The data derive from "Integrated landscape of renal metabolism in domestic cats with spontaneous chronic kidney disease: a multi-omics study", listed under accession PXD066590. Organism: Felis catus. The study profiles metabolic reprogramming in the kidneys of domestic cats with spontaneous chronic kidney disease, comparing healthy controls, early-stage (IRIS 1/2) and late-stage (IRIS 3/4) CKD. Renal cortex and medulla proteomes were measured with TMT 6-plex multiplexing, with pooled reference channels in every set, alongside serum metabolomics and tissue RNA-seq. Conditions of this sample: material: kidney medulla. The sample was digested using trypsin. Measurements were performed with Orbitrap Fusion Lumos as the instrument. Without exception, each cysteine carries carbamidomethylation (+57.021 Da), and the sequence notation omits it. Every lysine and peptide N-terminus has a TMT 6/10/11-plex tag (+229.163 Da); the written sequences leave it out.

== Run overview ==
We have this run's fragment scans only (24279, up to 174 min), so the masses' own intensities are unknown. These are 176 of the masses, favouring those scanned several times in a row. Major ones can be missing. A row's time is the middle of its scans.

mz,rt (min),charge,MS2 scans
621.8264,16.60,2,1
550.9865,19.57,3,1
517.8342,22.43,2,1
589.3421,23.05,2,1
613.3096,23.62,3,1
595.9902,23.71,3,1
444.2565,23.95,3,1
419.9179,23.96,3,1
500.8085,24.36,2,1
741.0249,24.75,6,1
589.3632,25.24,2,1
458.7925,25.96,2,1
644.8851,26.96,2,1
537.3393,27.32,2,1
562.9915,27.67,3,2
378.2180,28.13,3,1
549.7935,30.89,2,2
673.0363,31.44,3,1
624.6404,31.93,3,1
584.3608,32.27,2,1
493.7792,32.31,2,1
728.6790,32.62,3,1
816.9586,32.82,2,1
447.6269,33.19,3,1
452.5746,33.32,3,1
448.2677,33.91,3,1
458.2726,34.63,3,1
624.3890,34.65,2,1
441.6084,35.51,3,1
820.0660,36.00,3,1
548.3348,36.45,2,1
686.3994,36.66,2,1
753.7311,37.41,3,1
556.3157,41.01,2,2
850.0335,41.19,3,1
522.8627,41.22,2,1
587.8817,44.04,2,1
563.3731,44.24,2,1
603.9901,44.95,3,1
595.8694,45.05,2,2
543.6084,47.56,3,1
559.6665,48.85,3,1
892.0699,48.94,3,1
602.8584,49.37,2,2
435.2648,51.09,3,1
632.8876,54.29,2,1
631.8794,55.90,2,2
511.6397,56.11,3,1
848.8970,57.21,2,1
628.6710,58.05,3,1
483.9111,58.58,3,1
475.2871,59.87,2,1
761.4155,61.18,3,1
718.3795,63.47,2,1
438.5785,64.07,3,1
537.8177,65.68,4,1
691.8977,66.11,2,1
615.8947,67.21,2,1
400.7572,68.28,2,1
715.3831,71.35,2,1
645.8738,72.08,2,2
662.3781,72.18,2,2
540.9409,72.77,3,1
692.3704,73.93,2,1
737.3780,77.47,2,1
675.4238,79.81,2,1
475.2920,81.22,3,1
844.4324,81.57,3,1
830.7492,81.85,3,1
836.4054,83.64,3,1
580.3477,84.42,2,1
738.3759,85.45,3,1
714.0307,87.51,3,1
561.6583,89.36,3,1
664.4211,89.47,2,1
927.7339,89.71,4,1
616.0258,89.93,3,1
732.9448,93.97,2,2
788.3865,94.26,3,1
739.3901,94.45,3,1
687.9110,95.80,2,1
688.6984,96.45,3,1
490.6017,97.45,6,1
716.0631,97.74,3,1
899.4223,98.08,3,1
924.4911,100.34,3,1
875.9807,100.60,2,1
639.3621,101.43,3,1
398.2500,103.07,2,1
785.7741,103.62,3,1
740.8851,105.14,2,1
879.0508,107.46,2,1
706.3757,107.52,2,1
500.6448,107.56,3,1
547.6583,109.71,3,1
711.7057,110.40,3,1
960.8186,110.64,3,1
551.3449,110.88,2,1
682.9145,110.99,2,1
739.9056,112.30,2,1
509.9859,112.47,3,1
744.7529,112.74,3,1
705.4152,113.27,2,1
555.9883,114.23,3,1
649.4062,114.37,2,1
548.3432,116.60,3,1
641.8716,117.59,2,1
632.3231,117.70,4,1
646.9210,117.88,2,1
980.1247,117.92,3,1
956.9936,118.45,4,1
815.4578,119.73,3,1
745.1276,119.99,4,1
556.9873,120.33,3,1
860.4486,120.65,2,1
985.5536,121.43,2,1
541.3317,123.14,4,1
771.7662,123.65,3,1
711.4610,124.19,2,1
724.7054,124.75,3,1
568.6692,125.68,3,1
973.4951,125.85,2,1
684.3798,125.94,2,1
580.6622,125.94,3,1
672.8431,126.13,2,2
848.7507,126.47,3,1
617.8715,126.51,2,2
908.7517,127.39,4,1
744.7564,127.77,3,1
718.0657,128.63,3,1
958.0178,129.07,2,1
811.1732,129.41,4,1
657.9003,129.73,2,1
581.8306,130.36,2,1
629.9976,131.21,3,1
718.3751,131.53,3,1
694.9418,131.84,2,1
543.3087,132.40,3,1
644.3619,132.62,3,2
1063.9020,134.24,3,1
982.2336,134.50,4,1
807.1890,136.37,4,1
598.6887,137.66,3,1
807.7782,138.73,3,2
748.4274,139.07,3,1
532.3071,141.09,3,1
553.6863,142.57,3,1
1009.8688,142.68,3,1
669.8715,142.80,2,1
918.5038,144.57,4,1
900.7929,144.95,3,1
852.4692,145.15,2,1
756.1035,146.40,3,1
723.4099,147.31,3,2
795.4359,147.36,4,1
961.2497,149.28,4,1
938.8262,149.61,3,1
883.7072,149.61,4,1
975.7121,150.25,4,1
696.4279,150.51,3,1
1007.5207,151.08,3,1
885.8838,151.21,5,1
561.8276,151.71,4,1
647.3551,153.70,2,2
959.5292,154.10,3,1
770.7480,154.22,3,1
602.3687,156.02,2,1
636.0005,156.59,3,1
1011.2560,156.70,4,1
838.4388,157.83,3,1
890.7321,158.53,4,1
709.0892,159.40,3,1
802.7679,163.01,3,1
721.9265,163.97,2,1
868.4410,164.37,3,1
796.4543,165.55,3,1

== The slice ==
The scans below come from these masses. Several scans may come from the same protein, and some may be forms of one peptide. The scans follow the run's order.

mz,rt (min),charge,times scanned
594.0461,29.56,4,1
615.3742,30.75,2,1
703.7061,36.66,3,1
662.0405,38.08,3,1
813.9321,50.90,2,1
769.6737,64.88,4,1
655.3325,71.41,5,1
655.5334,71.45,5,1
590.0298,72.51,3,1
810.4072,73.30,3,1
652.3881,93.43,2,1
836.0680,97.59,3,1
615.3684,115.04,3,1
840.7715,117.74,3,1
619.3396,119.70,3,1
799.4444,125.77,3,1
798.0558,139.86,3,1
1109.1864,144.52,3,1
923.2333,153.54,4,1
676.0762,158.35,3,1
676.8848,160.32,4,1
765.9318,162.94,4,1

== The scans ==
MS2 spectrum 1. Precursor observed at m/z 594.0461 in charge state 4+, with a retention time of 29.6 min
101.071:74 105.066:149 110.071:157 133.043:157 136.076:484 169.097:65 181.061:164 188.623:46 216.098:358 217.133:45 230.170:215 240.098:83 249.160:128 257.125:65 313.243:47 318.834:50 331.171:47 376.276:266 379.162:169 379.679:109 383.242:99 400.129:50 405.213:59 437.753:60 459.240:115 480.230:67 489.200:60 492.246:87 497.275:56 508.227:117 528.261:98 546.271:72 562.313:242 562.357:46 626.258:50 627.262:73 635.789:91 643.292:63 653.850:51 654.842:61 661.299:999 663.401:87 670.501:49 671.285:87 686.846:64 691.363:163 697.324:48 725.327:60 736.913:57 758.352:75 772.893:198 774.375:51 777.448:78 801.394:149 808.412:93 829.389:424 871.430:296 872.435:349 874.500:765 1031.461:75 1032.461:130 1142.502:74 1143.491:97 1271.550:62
Fragment matches: 101.071 Imm-Q | 110.071 Imm-H | 136.076 Imm-Y | 169.097 PA internal | 216.098 NT internal | 230.170 tag ion | 257.125 QQ internal | 376.276 y1 | 437.753 y5²⁺ | 459.240 b2 | 497.275 y6-H2O²⁺ | 528.261 b3-H2O | 546.271 b3 | 562.357 y2 | 643.292 b4-H2O | 653.850 y9-H2O²⁺ | 661.299 b4 | 663.401 y3 | 691.363 y10²⁺ | 758.352 b5 | 772.893 y11²⁺ | 777.448 y4 | 801.394 a6 | 808.412 y12²⁺ | 829.389 b6 | 874.500 y5 | 1031.461 b8-H2O
Call: NDSDPAYGQQGHPNTWK
Estimated probability: 99%
Alternative assignments: none
Protein: LIM zinc-binding domain-containing protein (LPP, A0ABI8AAJ6)

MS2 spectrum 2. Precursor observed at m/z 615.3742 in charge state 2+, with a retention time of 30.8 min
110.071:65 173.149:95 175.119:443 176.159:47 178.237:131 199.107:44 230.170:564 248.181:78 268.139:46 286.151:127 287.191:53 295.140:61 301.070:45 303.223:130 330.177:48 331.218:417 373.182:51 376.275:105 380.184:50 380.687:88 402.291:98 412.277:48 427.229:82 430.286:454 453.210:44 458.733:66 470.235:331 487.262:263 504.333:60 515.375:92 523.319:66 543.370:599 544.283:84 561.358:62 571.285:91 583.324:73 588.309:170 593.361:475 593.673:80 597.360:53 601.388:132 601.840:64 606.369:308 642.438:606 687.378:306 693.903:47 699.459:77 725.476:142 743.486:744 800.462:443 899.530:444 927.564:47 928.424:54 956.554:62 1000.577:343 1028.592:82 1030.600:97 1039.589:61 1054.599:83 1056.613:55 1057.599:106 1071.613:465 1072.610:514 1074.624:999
Fragment matches: 175.119 y1 | 199.107 TP internal | 230.170 tag ion | 286.151 y2-NH3 | 303.223 a1 | 331.218 b1 | 373.182 y3-NH3 | 402.291 a2 | 412.277 b2-H2O | 430.286 b2 | 470.235 y4-NH3 | 487.262 y4 | 515.375 a3 | 543.370 b3 | 571.285 y5-NH3 | 588.309 y5 | 606.369 parent-H2O²⁺ | 642.438 b4 | 687.378 y6 | 725.476 b5-H2O | 743.486 b5 | 800.462 y7 | 899.530 y8 | 927.564 b7
Call: TVIVTPSQR
Estimated probability: 99%
Alternative assignments: none
Protein: phosphoenolpyruvate carboxykinase (GTP) (PCK2, A0ABI7ZXR9)

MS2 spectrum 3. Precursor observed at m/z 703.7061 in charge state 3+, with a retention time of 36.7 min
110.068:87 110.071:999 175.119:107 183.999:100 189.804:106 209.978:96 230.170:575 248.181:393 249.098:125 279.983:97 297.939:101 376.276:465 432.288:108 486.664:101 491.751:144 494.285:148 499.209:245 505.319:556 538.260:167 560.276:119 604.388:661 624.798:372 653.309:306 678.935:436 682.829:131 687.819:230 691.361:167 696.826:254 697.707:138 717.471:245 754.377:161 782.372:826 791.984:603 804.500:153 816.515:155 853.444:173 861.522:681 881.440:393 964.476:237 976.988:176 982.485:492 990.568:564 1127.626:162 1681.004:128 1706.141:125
Fragment matches: 110.071 Imm-H | 230.170 tag ion | 376.276 y1 | 494.285 b2 | 505.319 y2 | 560.276 b7²⁺ | 604.388 y3 | 624.798 b8²⁺ | 653.309 b9²⁺ | 687.819 b10-H2O²⁺ | 696.826 b10²⁺ | 697.707 parent-H2O³⁺ | 717.471 y4 | 754.377 a4 | 782.372 b4 | 804.500 y5 | 853.444 a5 | 861.522 y6 | 881.440 b5 | 964.476 b6-H2O | 982.485 b6 | 990.568 y7 | 1127.626 y8
Call: YTCQVTHEGSLVEK
Estimated probability: 75%
Alternative assignments: none of these, probability 25%

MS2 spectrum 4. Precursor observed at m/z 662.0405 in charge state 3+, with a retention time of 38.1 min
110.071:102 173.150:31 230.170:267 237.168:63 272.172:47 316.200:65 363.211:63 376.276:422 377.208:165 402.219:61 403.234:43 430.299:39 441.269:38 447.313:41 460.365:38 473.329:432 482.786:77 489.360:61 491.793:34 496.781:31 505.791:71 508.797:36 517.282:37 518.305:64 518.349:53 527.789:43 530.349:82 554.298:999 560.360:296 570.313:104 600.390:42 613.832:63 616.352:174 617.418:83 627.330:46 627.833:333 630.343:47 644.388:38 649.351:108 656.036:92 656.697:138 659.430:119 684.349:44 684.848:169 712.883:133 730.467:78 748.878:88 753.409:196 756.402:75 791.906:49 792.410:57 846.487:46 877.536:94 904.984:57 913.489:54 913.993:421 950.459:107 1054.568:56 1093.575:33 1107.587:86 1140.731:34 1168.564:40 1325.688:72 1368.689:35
Fragment matches: 230.170 tag ion | 237.168 y2²⁺ | 272.172 y3-NH3²⁺ | 376.276 y1 | 473.329 y2 | 496.781 b5²⁺ | 554.298 b6²⁺ | 560.360 y3 | 627.833 b7²⁺ | 656.036 parent-H2O³⁺ | 659.430 y4 | 712.883 b9²⁺ | 730.467 y5 | 756.402 b10²⁺ | 877.536 y6 | 1107.587 b6 | 1325.688 b8
Call: KSTGCDFAVSPK
Estimated probability: 99%
Alternative assignments: none
Protein: Succinyl-CoA:3-ketoacid-coenzyme A transferase (OXCT1, A0ABI7Z1F6)

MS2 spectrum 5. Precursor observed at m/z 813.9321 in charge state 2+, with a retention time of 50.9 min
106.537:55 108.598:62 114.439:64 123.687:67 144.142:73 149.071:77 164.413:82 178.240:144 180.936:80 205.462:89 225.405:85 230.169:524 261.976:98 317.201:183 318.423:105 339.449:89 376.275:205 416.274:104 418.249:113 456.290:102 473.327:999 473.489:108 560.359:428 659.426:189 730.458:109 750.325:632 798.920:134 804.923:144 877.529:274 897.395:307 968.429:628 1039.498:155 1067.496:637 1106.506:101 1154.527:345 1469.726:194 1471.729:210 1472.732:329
Against scan 4, this peptide measures about 357.25 Da lighter. Shared peaks include scan 4's y1, y2, y3, y4, y5 and y6. Shifted by that mass: that scan's b6 to 750.325 (b5 here), b8 to 968.429 (b7 here).
Fragment matches: 230.169 tag ion | 317.201 b1 | 376.275 y1 | 418.249 b2 | 473.327 y2 | 560.359 y3 | 659.426 y4 | 730.458 y5 | 750.325 b5 | 804.923 parent-H2O²⁺ | 877.529 y6 | 897.395 b6 | 968.429 b7 | 1039.498 a8 | 1067.496 b8 | 1154.527 b9
Call: STGCDFAVSPK
Estimated probability: 99%
Alternative assignments: none
Protein: Succinyl-CoA:3-ketoacid-coenzyme A transferase (OXCT1, A0ABI7Z1F6)

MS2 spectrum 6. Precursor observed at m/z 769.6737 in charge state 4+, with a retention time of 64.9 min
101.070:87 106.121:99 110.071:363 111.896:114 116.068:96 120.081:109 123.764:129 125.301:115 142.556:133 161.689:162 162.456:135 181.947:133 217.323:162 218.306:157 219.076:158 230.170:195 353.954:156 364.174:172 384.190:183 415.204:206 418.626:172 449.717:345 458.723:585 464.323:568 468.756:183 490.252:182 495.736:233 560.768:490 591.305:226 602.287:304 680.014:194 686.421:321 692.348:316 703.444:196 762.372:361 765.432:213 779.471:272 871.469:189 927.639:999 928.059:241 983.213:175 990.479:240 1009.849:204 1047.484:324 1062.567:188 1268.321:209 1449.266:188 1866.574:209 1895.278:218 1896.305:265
Fragment matches: 101.070 Imm-Q | 110.071 Imm-H | 120.081 Imm-F | 230.170 tag ion | 415.204 b5²⁺ | 449.717 b6-H2O²⁺ | 458.723 b6²⁺ | 464.323 y4²⁺ | 490.252 b2 | 560.768 b8²⁺ | 591.305 b3 | 602.287 b9-H2O²⁺ | 686.421 y8²⁺ | 692.348 b4 | 779.471 y10²⁺ | 927.639 y4 | 928.059 y13²⁺
Call: METTHSFGTPSISVSTQQPPKK
Estimated probability: 90%
Alternative assignments: none
Protein: LIM zinc-binding domain-containing protein (LPP, A0ABI8AAJ6)

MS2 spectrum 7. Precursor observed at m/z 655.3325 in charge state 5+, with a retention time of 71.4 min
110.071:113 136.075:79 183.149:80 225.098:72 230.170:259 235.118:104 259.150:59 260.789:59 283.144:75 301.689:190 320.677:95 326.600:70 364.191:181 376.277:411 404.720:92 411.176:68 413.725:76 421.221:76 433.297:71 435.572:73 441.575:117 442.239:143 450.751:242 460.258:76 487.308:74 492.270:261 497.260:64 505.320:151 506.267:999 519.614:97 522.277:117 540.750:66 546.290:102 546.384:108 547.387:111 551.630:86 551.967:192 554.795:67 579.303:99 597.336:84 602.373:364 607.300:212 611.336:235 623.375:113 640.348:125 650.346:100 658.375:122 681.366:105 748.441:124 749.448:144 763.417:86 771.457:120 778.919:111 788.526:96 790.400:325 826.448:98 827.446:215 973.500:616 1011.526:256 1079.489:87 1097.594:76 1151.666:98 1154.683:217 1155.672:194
Fragment matches: 110.071 Imm-H | 225.098 HS internal | 230.170 tag ion | 301.689 y3²⁺ | 320.677 b3²⁺ | 364.191 b4²⁺ | 376.277 y1 | 404.720 b5-H2O²⁺ | 411.176 SHW internal | 413.725 b5²⁺ | 421.221 PVSH internal | 442.239 b6²⁺ | 487.308 y2-H2O | 497.260 b7-H2O²⁺ | 505.320 y2 | 506.267 b7²⁺ | 554.795 b8²⁺ | 602.373 y3 | 607.300 PVSHW internal | 611.336 b9²⁺ | 640.348 b3 | 681.366 b11-H2O²⁺ | 790.400 y11²⁺ | 826.448 b5 | 973.500 y6 | 1011.526 b7
Call: CLHSVGQPLTGQGEPVSHWPCNPEK
Estimated probability: 99%
Alternative assignments: none
Protein: phosphoenolpyruvate carboxykinase (GTP) (PCK2, A0ABI7ZXR9)

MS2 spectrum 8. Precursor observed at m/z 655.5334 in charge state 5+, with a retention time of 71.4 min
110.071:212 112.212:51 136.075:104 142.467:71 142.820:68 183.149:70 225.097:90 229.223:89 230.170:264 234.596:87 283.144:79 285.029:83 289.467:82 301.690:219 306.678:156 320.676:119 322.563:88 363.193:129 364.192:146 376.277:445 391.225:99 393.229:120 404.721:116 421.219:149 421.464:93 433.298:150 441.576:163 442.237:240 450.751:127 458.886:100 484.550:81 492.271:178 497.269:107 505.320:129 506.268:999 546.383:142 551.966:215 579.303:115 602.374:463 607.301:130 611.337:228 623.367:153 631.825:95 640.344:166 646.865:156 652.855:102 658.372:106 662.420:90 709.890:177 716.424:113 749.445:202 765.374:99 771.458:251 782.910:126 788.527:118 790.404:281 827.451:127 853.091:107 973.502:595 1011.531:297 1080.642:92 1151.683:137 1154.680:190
Fragment matches: 110.071 Imm-H | 225.097 HS internal | 230.170 tag ion | 301.690 y3²⁺ | 320.676 b3²⁺ | 364.192 b4²⁺ | 376.277 y1 | 404.721 b5-H2O²⁺ | 421.219 PVSH internal | 442.237 b6²⁺ | 505.320 y2 | 506.268 b7²⁺ | 602.374 y3 | 607.301 PVSHW internal | 611.337 b9²⁺ | 640.344 b3 | 652.855 b10-H2O²⁺ | 716.424 y4 | 782.910 b13²⁺ | 790.404 y11²⁺ | 853.091 b21³⁺ | 973.502 y6 | 1011.531 b7
Call: CLHSVGQPLTGQGEPVSHWPCNPEK at M+1
Estimated probability: 99%
Alternative assignments: none
Protein: phosphoenolpyruvate carboxykinase (GTP) (PCK2, A0ABI7ZXR9)

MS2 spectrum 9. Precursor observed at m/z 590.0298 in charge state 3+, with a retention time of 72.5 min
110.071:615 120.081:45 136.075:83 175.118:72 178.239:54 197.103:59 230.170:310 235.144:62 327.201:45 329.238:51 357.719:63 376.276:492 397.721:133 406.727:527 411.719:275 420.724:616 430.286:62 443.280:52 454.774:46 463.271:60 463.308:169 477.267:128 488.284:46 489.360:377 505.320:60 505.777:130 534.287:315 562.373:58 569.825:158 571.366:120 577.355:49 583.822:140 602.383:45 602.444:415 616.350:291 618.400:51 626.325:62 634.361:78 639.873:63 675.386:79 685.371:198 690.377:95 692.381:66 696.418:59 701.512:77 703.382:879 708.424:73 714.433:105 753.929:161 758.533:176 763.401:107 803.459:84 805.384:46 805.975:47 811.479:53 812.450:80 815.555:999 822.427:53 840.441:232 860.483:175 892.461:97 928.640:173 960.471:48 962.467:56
Fragment matches: 110.071 Imm-H | 230.170 tag ion | 327.201 IGGV internal | 329.238 b1 | 376.276 y1 | 411.719 b6-H2O²⁺ | 420.724 b6²⁺ | 430.286 b2 | 477.267 b7²⁺ | 489.360 y2 | 505.777 b8²⁺ | 534.287 b9²⁺ | 583.822 b10²⁺ | 602.444 y3 | 616.350 b4 | 675.386 a5 | 685.371 b5-H2O | 701.512 y4 | 703.382 b5 | 758.533 y5 | 812.450 a6 | 815.555 y6 | 822.427 b6-H2O | 840.441 b6 | 928.640 y7
Call: VTGESHIGGVLLK
Estimated probability: 99%
Alternative assignments: none
Protein: PH domain-containing protein (FERMT3, A0ABI8AMF2)
Probably mixed in: TVFDEAIR/2 at m/z 590.33, with 175.118 y1 | 488.284 y4 | 577.355 b3 | 692.381 b4 | 892.461 b6

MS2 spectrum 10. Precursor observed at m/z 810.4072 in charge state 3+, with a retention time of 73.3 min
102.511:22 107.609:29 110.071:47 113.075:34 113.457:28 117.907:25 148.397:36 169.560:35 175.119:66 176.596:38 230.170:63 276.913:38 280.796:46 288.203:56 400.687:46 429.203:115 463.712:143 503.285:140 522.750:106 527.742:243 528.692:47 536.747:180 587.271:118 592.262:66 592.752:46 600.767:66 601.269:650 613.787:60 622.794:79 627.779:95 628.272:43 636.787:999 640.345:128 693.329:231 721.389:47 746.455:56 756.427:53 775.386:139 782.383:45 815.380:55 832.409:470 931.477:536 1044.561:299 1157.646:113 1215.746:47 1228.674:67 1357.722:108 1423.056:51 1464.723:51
Fragment matches: 110.071 Imm-H | 175.119 y1 | 230.170 tag ion | 288.203 y2 | 400.687 b5²⁺ | 429.203 b6²⁺ | 463.712 b7-H2O²⁺ | 503.285 b3 | 527.742 b8-H2O²⁺ | 536.747 b8²⁺ | 592.262 b9-H2O²⁺ | 592.752 b9-NH3²⁺ | 601.269 b9²⁺ | 627.779 b10-H2O²⁺ | 628.272 b10-NH3²⁺ | 636.787 b10²⁺ | 640.345 b4 | 693.329 b11²⁺ | 775.386 y7 | 815.380 y8-NH3 | 832.409 y8 | 931.477 y9 | 1044.561 y10 | 1157.646 y11 | 1228.674 y12 | 1357.722 y13
Call: AMAHCGSQEALIVGGVGCNLR
Estimated probability: 99%
Alternative assignments: none
Protein: N(6)-L-threonylcarbamoyladenine synthase (OSGEP, A0ABI7XE95)

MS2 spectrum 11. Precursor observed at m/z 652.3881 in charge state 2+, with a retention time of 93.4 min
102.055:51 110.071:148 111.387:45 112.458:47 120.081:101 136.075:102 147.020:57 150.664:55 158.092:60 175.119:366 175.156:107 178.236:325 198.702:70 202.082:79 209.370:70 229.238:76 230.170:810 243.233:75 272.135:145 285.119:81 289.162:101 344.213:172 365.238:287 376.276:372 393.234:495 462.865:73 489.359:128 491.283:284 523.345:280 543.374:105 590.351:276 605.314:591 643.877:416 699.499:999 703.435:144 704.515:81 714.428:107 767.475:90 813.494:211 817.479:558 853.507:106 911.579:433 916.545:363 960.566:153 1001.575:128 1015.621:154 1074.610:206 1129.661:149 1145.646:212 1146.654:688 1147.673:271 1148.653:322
Fragment matches: 120.081 Imm-F | 158.092 y1-NH3 | 175.119 y1 | 230.170 tag ion | 272.135 y2-NH3 | 289.162 y2 | 344.213 b1 | 491.283 b2 | 590.351 b3 | 643.877 parent-NH3²⁺ | 703.435 b4 | 714.428 y6 | 813.494 y7 | 817.479 b5 | 916.545 b6 | 960.566 y8 | 1015.621 b7 | 1129.661 b8
Call: NFVINVVNR
Estimated probability: 99%
Alternative assignments: none
Protein: VWFA domain-containing protein (COL6A2, A0ABI8AFK9)

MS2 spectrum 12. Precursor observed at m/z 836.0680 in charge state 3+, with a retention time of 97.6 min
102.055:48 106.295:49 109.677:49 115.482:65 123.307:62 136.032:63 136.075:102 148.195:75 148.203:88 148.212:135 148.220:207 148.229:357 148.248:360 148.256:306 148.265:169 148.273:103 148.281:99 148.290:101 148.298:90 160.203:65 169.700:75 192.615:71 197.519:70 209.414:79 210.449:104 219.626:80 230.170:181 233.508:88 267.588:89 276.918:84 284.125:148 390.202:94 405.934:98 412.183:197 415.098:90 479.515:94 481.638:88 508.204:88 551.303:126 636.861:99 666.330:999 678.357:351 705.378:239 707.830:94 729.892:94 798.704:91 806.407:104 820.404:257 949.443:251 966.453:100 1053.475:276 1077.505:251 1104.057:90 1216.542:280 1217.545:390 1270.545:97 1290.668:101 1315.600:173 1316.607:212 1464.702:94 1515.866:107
Fragment matches: none
Call: unknown

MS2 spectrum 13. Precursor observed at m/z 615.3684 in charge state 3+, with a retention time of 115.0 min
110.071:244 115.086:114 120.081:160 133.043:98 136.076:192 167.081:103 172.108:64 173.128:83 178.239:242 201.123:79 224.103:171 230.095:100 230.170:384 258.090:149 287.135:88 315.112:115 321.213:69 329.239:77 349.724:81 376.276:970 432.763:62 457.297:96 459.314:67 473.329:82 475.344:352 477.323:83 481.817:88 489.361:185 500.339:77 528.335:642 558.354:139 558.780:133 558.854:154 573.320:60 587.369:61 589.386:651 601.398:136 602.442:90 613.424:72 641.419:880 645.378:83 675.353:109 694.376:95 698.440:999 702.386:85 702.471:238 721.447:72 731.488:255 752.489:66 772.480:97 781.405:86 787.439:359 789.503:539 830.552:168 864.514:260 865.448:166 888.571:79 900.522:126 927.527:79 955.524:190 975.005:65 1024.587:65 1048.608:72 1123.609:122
Fragment matches: 133.043 Imm-C(cam) | 173.128 SL-CO internal | 201.123 SL internal | 230.095 PC-CO internal | 230.170 tag ion | 258.090 PC internal | 315.112 GPC internal | 329.239 b1 | 376.276 y1 | 457.297 b3 | 475.344 y2 | 500.339 a4 | 528.335 b4 | 589.386 y3 | 613.424 a5 | 641.419 b5 | 698.440 b6 | 702.471 y4 | 772.480 y5-NH3 | 789.503 y5 | 888.571 y6 | 927.527 a8 | 955.524 b8 | 1048.608 y7 | 1123.609 b10-H2O
Call: VAGAIGPCVSLNVK at M+1
Estimated probability: 99%
Alternative assignments: none
Protein: Protein transport protein SEC23 (SEC23B, A0ABI7VWI9)

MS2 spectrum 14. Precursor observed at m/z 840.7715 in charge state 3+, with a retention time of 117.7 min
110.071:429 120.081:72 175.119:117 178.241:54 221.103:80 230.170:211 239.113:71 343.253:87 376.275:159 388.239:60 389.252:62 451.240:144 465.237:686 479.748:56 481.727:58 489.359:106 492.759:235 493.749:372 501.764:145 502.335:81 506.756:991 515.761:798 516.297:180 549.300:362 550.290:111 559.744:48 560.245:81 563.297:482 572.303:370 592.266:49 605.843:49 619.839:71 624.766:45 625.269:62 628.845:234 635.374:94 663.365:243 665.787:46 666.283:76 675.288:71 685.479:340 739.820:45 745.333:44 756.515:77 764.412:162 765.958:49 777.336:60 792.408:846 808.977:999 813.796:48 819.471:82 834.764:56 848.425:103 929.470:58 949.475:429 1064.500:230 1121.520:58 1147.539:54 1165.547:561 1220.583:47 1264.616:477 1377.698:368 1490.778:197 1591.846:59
Fragment matches: 110.071 Imm-H | 120.081 Imm-F | 175.119 y1 | 221.103 HT-H2O internal | 230.170 tag ion | 239.113 HT internal | 388.239 b2 | 389.252 y3 | 465.237 b6²⁺ | 502.335 y4 | 506.756 b7-H2O²⁺ | 515.761 b7²⁺ | 516.297 b3 | 563.297 b8-H2O²⁺ | 572.303 b8²⁺ | 619.839 b9-H2O²⁺ | 628.845 b9²⁺ | 635.374 a4 | 663.365 b4 | 764.412 a5 | 792.408 b5 | 834.764 parent-H2O³⁺ | 848.425 y7 | 929.470 b6 | 949.475 y8 | 1064.500 y9 | 1147.539 y10-H2O | 1165.547 y10 | 1264.616 y11 | 1377.698 y12 | 1490.778 y13 | 1591.846 y14
Call: SAQFEHTLLVTDTGCEILTR
Estimated probability: 99%
Alternative assignments: none
Protein: C6H2-type domain-containing protein (METAP1, A0ABI7ZYM2)

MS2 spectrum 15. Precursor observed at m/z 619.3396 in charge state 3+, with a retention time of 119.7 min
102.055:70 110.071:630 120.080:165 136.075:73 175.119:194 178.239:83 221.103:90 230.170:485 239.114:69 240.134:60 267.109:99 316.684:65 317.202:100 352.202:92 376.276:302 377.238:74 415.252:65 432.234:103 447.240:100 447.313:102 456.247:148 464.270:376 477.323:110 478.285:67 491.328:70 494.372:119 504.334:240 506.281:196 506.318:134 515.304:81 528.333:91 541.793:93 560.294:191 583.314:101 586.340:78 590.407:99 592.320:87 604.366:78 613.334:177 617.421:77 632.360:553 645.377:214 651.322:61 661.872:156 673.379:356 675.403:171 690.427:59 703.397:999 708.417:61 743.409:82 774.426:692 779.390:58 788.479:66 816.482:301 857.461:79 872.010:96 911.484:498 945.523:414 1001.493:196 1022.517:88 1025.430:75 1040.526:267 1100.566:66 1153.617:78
Fragment matches: 102.055 Imm-E | 110.071 Imm-H | 120.080 Imm-F | 175.119 y1 | 221.103 HT-H2O internal | 230.170 tag ion | 239.114 HT internal | 240.134 PAA internal | 267.109 EH internal | 317.202 b1 | 432.234 y3 | 447.240 y7-H2O²⁺ | 456.247 y7²⁺ | 464.270 b2 | 541.793 b8²⁺ | 560.294 y4 | 583.314 b9-H2O²⁺ | 592.320 b9²⁺ | 604.366 a4 | 613.334 parent-H2O³⁺ | 632.360 b4 | 673.379 y5 | 675.403 a5 | 703.397 b5 | 774.426 y6 | 816.482 b6 | 911.484 y7 | 945.523 b7 | 1022.517 y8-H2O | 1040.526 y8 | 1153.617 y9
Call: SFPAAIEHTIQWAR
Estimated probability: 99%
Alternative assignments: none
Protein: Ubiquitin-activating enzyme E1 C-terminal domain-containing protein (UBA6, A0ABI7XLC8)

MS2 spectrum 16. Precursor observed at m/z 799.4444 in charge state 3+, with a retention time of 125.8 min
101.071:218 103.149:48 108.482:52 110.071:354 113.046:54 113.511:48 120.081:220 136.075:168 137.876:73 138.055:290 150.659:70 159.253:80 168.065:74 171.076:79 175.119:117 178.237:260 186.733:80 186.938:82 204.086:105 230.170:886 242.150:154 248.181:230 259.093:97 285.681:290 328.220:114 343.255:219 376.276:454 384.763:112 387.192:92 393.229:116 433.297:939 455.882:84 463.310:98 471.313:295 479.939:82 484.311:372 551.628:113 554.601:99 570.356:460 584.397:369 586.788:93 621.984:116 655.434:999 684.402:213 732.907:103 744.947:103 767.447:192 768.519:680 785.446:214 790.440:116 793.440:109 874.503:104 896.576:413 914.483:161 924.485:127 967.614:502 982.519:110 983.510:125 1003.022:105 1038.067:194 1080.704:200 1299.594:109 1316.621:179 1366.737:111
Fragment matches: 101.071 Imm-Q | 110.071 Imm-H | 230.170 tag ion | 242.150 QL internal | 259.093 EE internal | 285.681 y3²⁺ | 343.255 b1 | 376.276 y1 | 393.229 y5²⁺ | 433.297 y2 | 471.313 b2 | 570.356 y3 | 584.397 b3 | 586.788 y8²⁺ | 655.434 b4 | 684.402 y4 | 768.519 b5 | 785.446 y5 | 793.440 parent-H2O³⁺ | 896.576 b6 | 914.483 y6 | 967.614 b7 | 982.519 b16²⁺ | 1080.704 b8 | 1299.594 y10-NH3 | 1316.621 y10
Call: LQLALQALGSEEETNHGK
Estimated probability: 99%
Alternative assignments: none
Protein: SAM domain-containing protein (PPFIBP1, A0ABI7XI43)

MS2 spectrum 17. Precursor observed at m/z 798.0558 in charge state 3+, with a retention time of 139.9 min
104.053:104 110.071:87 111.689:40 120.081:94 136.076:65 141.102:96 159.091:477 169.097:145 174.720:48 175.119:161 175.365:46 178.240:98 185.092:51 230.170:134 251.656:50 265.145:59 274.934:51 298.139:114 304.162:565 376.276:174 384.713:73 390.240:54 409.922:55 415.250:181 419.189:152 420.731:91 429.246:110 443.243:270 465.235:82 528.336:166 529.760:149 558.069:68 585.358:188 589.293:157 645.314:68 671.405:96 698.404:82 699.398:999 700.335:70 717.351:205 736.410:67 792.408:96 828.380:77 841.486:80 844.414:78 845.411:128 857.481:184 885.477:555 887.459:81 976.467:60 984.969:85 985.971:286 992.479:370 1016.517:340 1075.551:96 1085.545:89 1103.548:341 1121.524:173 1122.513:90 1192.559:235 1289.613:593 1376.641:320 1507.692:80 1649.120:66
Fragment matches: 104.053 Imm-M | 120.081 Imm-F | 141.102 PA-CO internal | 159.091 Imm-W | 169.097 PA internal | 175.119 y1 | 185.092 SP internal | 230.170 tag ion | 298.139 PAE internal | 304.162 y2 | 415.250 b2 | 419.189 y3 | 528.336 b3 | 585.358 b4 | 589.293 y5 | 645.314 y11²⁺ | 671.405 a5 | 699.398 b5 | 717.351 y6 | 828.380 y7-NH3 | 845.411 y7 | 857.481 a6 | 885.477 b6 | 992.479 y8 | 1016.517 b7 | 1075.551 a8 | 1085.545 b8-H2O | 1103.548 b8 | 1121.524 y9 | 1192.559 y10 | 1289.613 y11 | 1376.641 y12 | 1507.692 y13
Call: GQLGNWMSPAEFQQAVDER
Estimated probability: 99%
Alternative assignments: none
Protein: phosphoenolpyruvate carboxykinase (GTP) (PCK2, A0ABI7ZXR9)

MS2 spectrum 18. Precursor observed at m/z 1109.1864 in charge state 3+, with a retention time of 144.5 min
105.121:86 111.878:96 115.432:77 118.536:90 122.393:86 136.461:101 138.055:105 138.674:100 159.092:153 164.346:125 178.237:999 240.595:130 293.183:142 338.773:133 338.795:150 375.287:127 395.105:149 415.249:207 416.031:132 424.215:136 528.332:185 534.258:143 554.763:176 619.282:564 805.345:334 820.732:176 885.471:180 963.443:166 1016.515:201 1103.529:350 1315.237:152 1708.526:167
Relative to scan 17, the neutral mass is about 933.39 Da heavier. Shared peaks include scan 17's b2, b3, b6, b7 and b8.
Fragment matches: 159.092 Imm-W | 415.249 b2 | 528.332 b3 | 554.763 y9²⁺ | 619.282 y10²⁺ | 805.345 y7 | 885.471 b6 | 963.443 y16²⁺ | 1016.515 b7 | 1103.529 b8
Call: GQLGNWMSPAEFQQAVDERFPGCMQGR
Estimated probability: 90%
Alternative assignments: none
Protein: phosphoenolpyruvate carboxykinase (GTP) (PCK2, A0ABI7ZXR9)

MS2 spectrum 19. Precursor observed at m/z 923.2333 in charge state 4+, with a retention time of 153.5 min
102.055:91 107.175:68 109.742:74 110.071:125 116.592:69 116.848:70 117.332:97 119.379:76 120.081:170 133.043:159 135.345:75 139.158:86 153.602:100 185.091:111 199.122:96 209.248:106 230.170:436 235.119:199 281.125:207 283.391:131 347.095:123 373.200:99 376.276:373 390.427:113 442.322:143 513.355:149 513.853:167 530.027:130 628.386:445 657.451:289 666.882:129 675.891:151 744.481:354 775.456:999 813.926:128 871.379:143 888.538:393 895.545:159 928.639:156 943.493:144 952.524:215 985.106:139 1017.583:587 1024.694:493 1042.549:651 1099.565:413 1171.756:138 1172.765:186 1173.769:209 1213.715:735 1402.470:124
Fragment matches: 102.055 Imm-E | 110.071 Imm-H | 120.081 Imm-F | 133.043 Imm-C(cam) | 185.091 SP internal | 230.170 tag ion | 235.119 HP internal | 376.276 y1 | 442.322 b2 | 628.386 b4 | 657.451 y4 | 666.882 y10-H2O²⁺ | 675.891 y10²⁺ | 744.481 y5 | 775.456 b5 | 888.538 b6 | 943.493 y14²⁺ | 1017.583 b7 | 1042.549 y16²⁺ | 1099.565 y17²⁺ | 1213.715 y9
Call: LVGEFLETTCINPTFICDHPQIMSPLAK
Estimated probability: 90%
Alternative assignments: none
Protein: Lysine--tRNA ligase (KARS1, A0ABI7W7T6)

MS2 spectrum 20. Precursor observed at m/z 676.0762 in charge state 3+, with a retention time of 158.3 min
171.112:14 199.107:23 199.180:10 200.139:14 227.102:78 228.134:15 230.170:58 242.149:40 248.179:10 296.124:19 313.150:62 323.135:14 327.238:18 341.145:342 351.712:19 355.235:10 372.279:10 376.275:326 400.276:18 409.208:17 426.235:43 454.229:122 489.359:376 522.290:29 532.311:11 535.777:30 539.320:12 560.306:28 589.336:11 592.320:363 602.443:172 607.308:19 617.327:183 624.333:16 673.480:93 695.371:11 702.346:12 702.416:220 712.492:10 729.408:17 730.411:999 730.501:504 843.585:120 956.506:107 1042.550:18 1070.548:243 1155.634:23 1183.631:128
Fragment matches: 171.112 GI internal | 199.107 PE-CO internal | 200.139 NL-CO internal | 227.102 PE internal | 228.134 NL internal | 230.170 tag ion | 242.149 IGA internal | 323.135 PEN-H2O internal | 341.145 PEN internal | 355.235 LIGA internal | 372.279 a2 | 376.275 y1 | 400.276 b2 | 454.229 IPEN internal | 489.359 y2 | 532.311 a3 | 560.306 b3 | 589.336 a4 | 602.443 y3 | 617.327 b4 | 624.333 PENLIG internal | 673.480 y4 | 702.416 a5 | 730.411 b5 | 730.501 y5 | 843.585 y6 | 956.506 b7 | 1042.550 a8 | 1070.548 b8 | 1155.634 a9 | 1183.631 b9
Call: GLCGIPENLIGALLK
Estimated probability: 99%
Alternative assignments: none
Protein: Succinyl-CoA:3-ketoacid-coenzyme A transferase (OXCT1, A0ABI7Z1F6)

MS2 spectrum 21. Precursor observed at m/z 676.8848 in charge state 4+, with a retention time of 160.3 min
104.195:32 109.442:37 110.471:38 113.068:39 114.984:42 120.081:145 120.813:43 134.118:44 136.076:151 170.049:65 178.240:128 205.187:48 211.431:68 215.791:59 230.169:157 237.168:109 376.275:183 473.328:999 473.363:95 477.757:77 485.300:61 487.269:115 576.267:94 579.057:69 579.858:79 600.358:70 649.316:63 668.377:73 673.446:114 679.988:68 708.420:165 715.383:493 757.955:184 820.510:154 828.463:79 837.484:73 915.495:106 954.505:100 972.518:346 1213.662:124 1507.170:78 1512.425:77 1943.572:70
Fragment matches: 120.081 Imm-F | 230.169 tag ion | 237.168 y2²⁺ | 376.275 y1 | 473.328 y2 | 487.269 b3 | 600.358 b4 | 673.446 y4 | 715.383 b5 | 820.510 y5 | 828.463 b6 | 915.495 b7 | 954.505 b8-H2O | 972.518 b8 | 1213.662 b11
Call: EGALDLSGLGAIDTTQLFSLPK
Estimated probability: 99%
Alternative assignments: none
Protein: phosphoenolpyruvate carboxykinase (GTP) (PCK2, A0ABI7ZXR9)

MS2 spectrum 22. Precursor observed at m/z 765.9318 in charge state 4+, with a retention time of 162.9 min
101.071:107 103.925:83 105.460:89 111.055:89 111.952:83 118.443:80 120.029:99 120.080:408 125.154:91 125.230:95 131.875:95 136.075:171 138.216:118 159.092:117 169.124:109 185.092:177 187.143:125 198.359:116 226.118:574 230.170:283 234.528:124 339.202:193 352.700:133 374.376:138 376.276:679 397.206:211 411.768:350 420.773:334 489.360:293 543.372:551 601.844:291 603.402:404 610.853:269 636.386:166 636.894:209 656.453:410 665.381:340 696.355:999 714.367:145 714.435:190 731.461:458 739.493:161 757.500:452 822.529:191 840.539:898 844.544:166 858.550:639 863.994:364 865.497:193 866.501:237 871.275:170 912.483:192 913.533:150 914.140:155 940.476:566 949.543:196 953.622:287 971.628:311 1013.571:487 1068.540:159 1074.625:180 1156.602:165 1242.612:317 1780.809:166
Fragment matches: 101.071 Imm-Q | 159.092 Imm-W | 230.170 tag ion | 339.202 IPQ internal | 376.276 y1 | 489.360 y2 | 543.372 b3 | 603.402 y3 | 656.453 b4 | 714.435 y4-NH3 | 731.461 y4 | 739.493 b5-H2O | 757.500 b5 | 840.539 b6-H2O | 844.544 y5 | 858.550 b6 | 953.622 b7-H2O | 971.628 b7 | 1074.625 y7
Call: SLLLTTIPQIGSMEWSETLQNLK
Estimated probability: 99%
Alternative assignments: none
Protein: S-methyl-5'-thioadenosine phosphorylase (MTAP, A0ABI7Y5Y3)

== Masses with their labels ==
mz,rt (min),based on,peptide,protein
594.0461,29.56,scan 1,NDSDPAYGQQGHPNTWK,LPP
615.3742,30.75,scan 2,TVIVTPSQR,PCK2
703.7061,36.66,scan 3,YTCQVTHEGSLVEK (uncertain),-
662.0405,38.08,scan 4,KSTGCDFAVSPK,OXCT1
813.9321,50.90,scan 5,STGCDFAVSPK,OXCT1
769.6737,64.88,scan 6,METTHSFGTPSISVSTQQPPKK,LPP
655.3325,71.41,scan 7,CLHSVGQPLTGQGEPVSHWPCNPEK,PCK2
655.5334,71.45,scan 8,CLHSVGQPLTGQGEPVSHWPCNPEK at M+1,PCK2
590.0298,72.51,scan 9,VTGESHIGGVLLK,FERMT3
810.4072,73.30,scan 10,AMAHCGSQEALIVGGVGCNLR,OSGEP
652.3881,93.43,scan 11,NFVINVVNR,COL6A2
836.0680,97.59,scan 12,unknown,-
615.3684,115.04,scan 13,VAGAIGPCVSLNVK at M+1,SEC23B
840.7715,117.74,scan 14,SAQFEHTLLVTDTGCEILTR,METAP1
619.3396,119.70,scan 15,SFPAAIEHTIQWAR,UBA6
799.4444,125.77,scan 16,LQLALQALGSEEETNHGK,PPFIBP1
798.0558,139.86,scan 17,GQLGNWMSPAEFQQAVDER,PCK2
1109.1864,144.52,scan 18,GQLGNWMSPAEFQQAVDERFPGCMQGR,PCK2
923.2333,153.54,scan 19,LVGEFLETTCINPTFICDHPQIMSPLAK,KARS1
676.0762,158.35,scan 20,GLCGIPENLIGALLK,OXCT1
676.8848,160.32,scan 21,EGALDLSGLGAIDTTQLFSLPK,PCK2
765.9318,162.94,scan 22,SLLLTTIPQIGSMEWSETLQNLK,MTAP

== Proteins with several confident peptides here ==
- Scans 1 and 6: 2 peptides of LIM zinc-binding domain-containing protein (LPP, A0ABI8AAJ6). These scans cover residues 46-67 and 336-352 of its 637 residues.
- Scans 2, 7, 8, 17, 18 and 21: 5 peptides of phosphoenolpyruvate carboxykinase (GTP) (PCK2, A0ABI7ZXR9). These scans cover residues 109-117, 129-155, 210-234 and 579-600 of its 640 residues.
- Scans 4, 5 and 20: 3 peptides of Succinyl-CoA:3-ketoacid-coenzyme A transferase (OXCT1, A0ABI7Z1F6). These scans cover residues 65-79 and 500-511 of its 562 residues.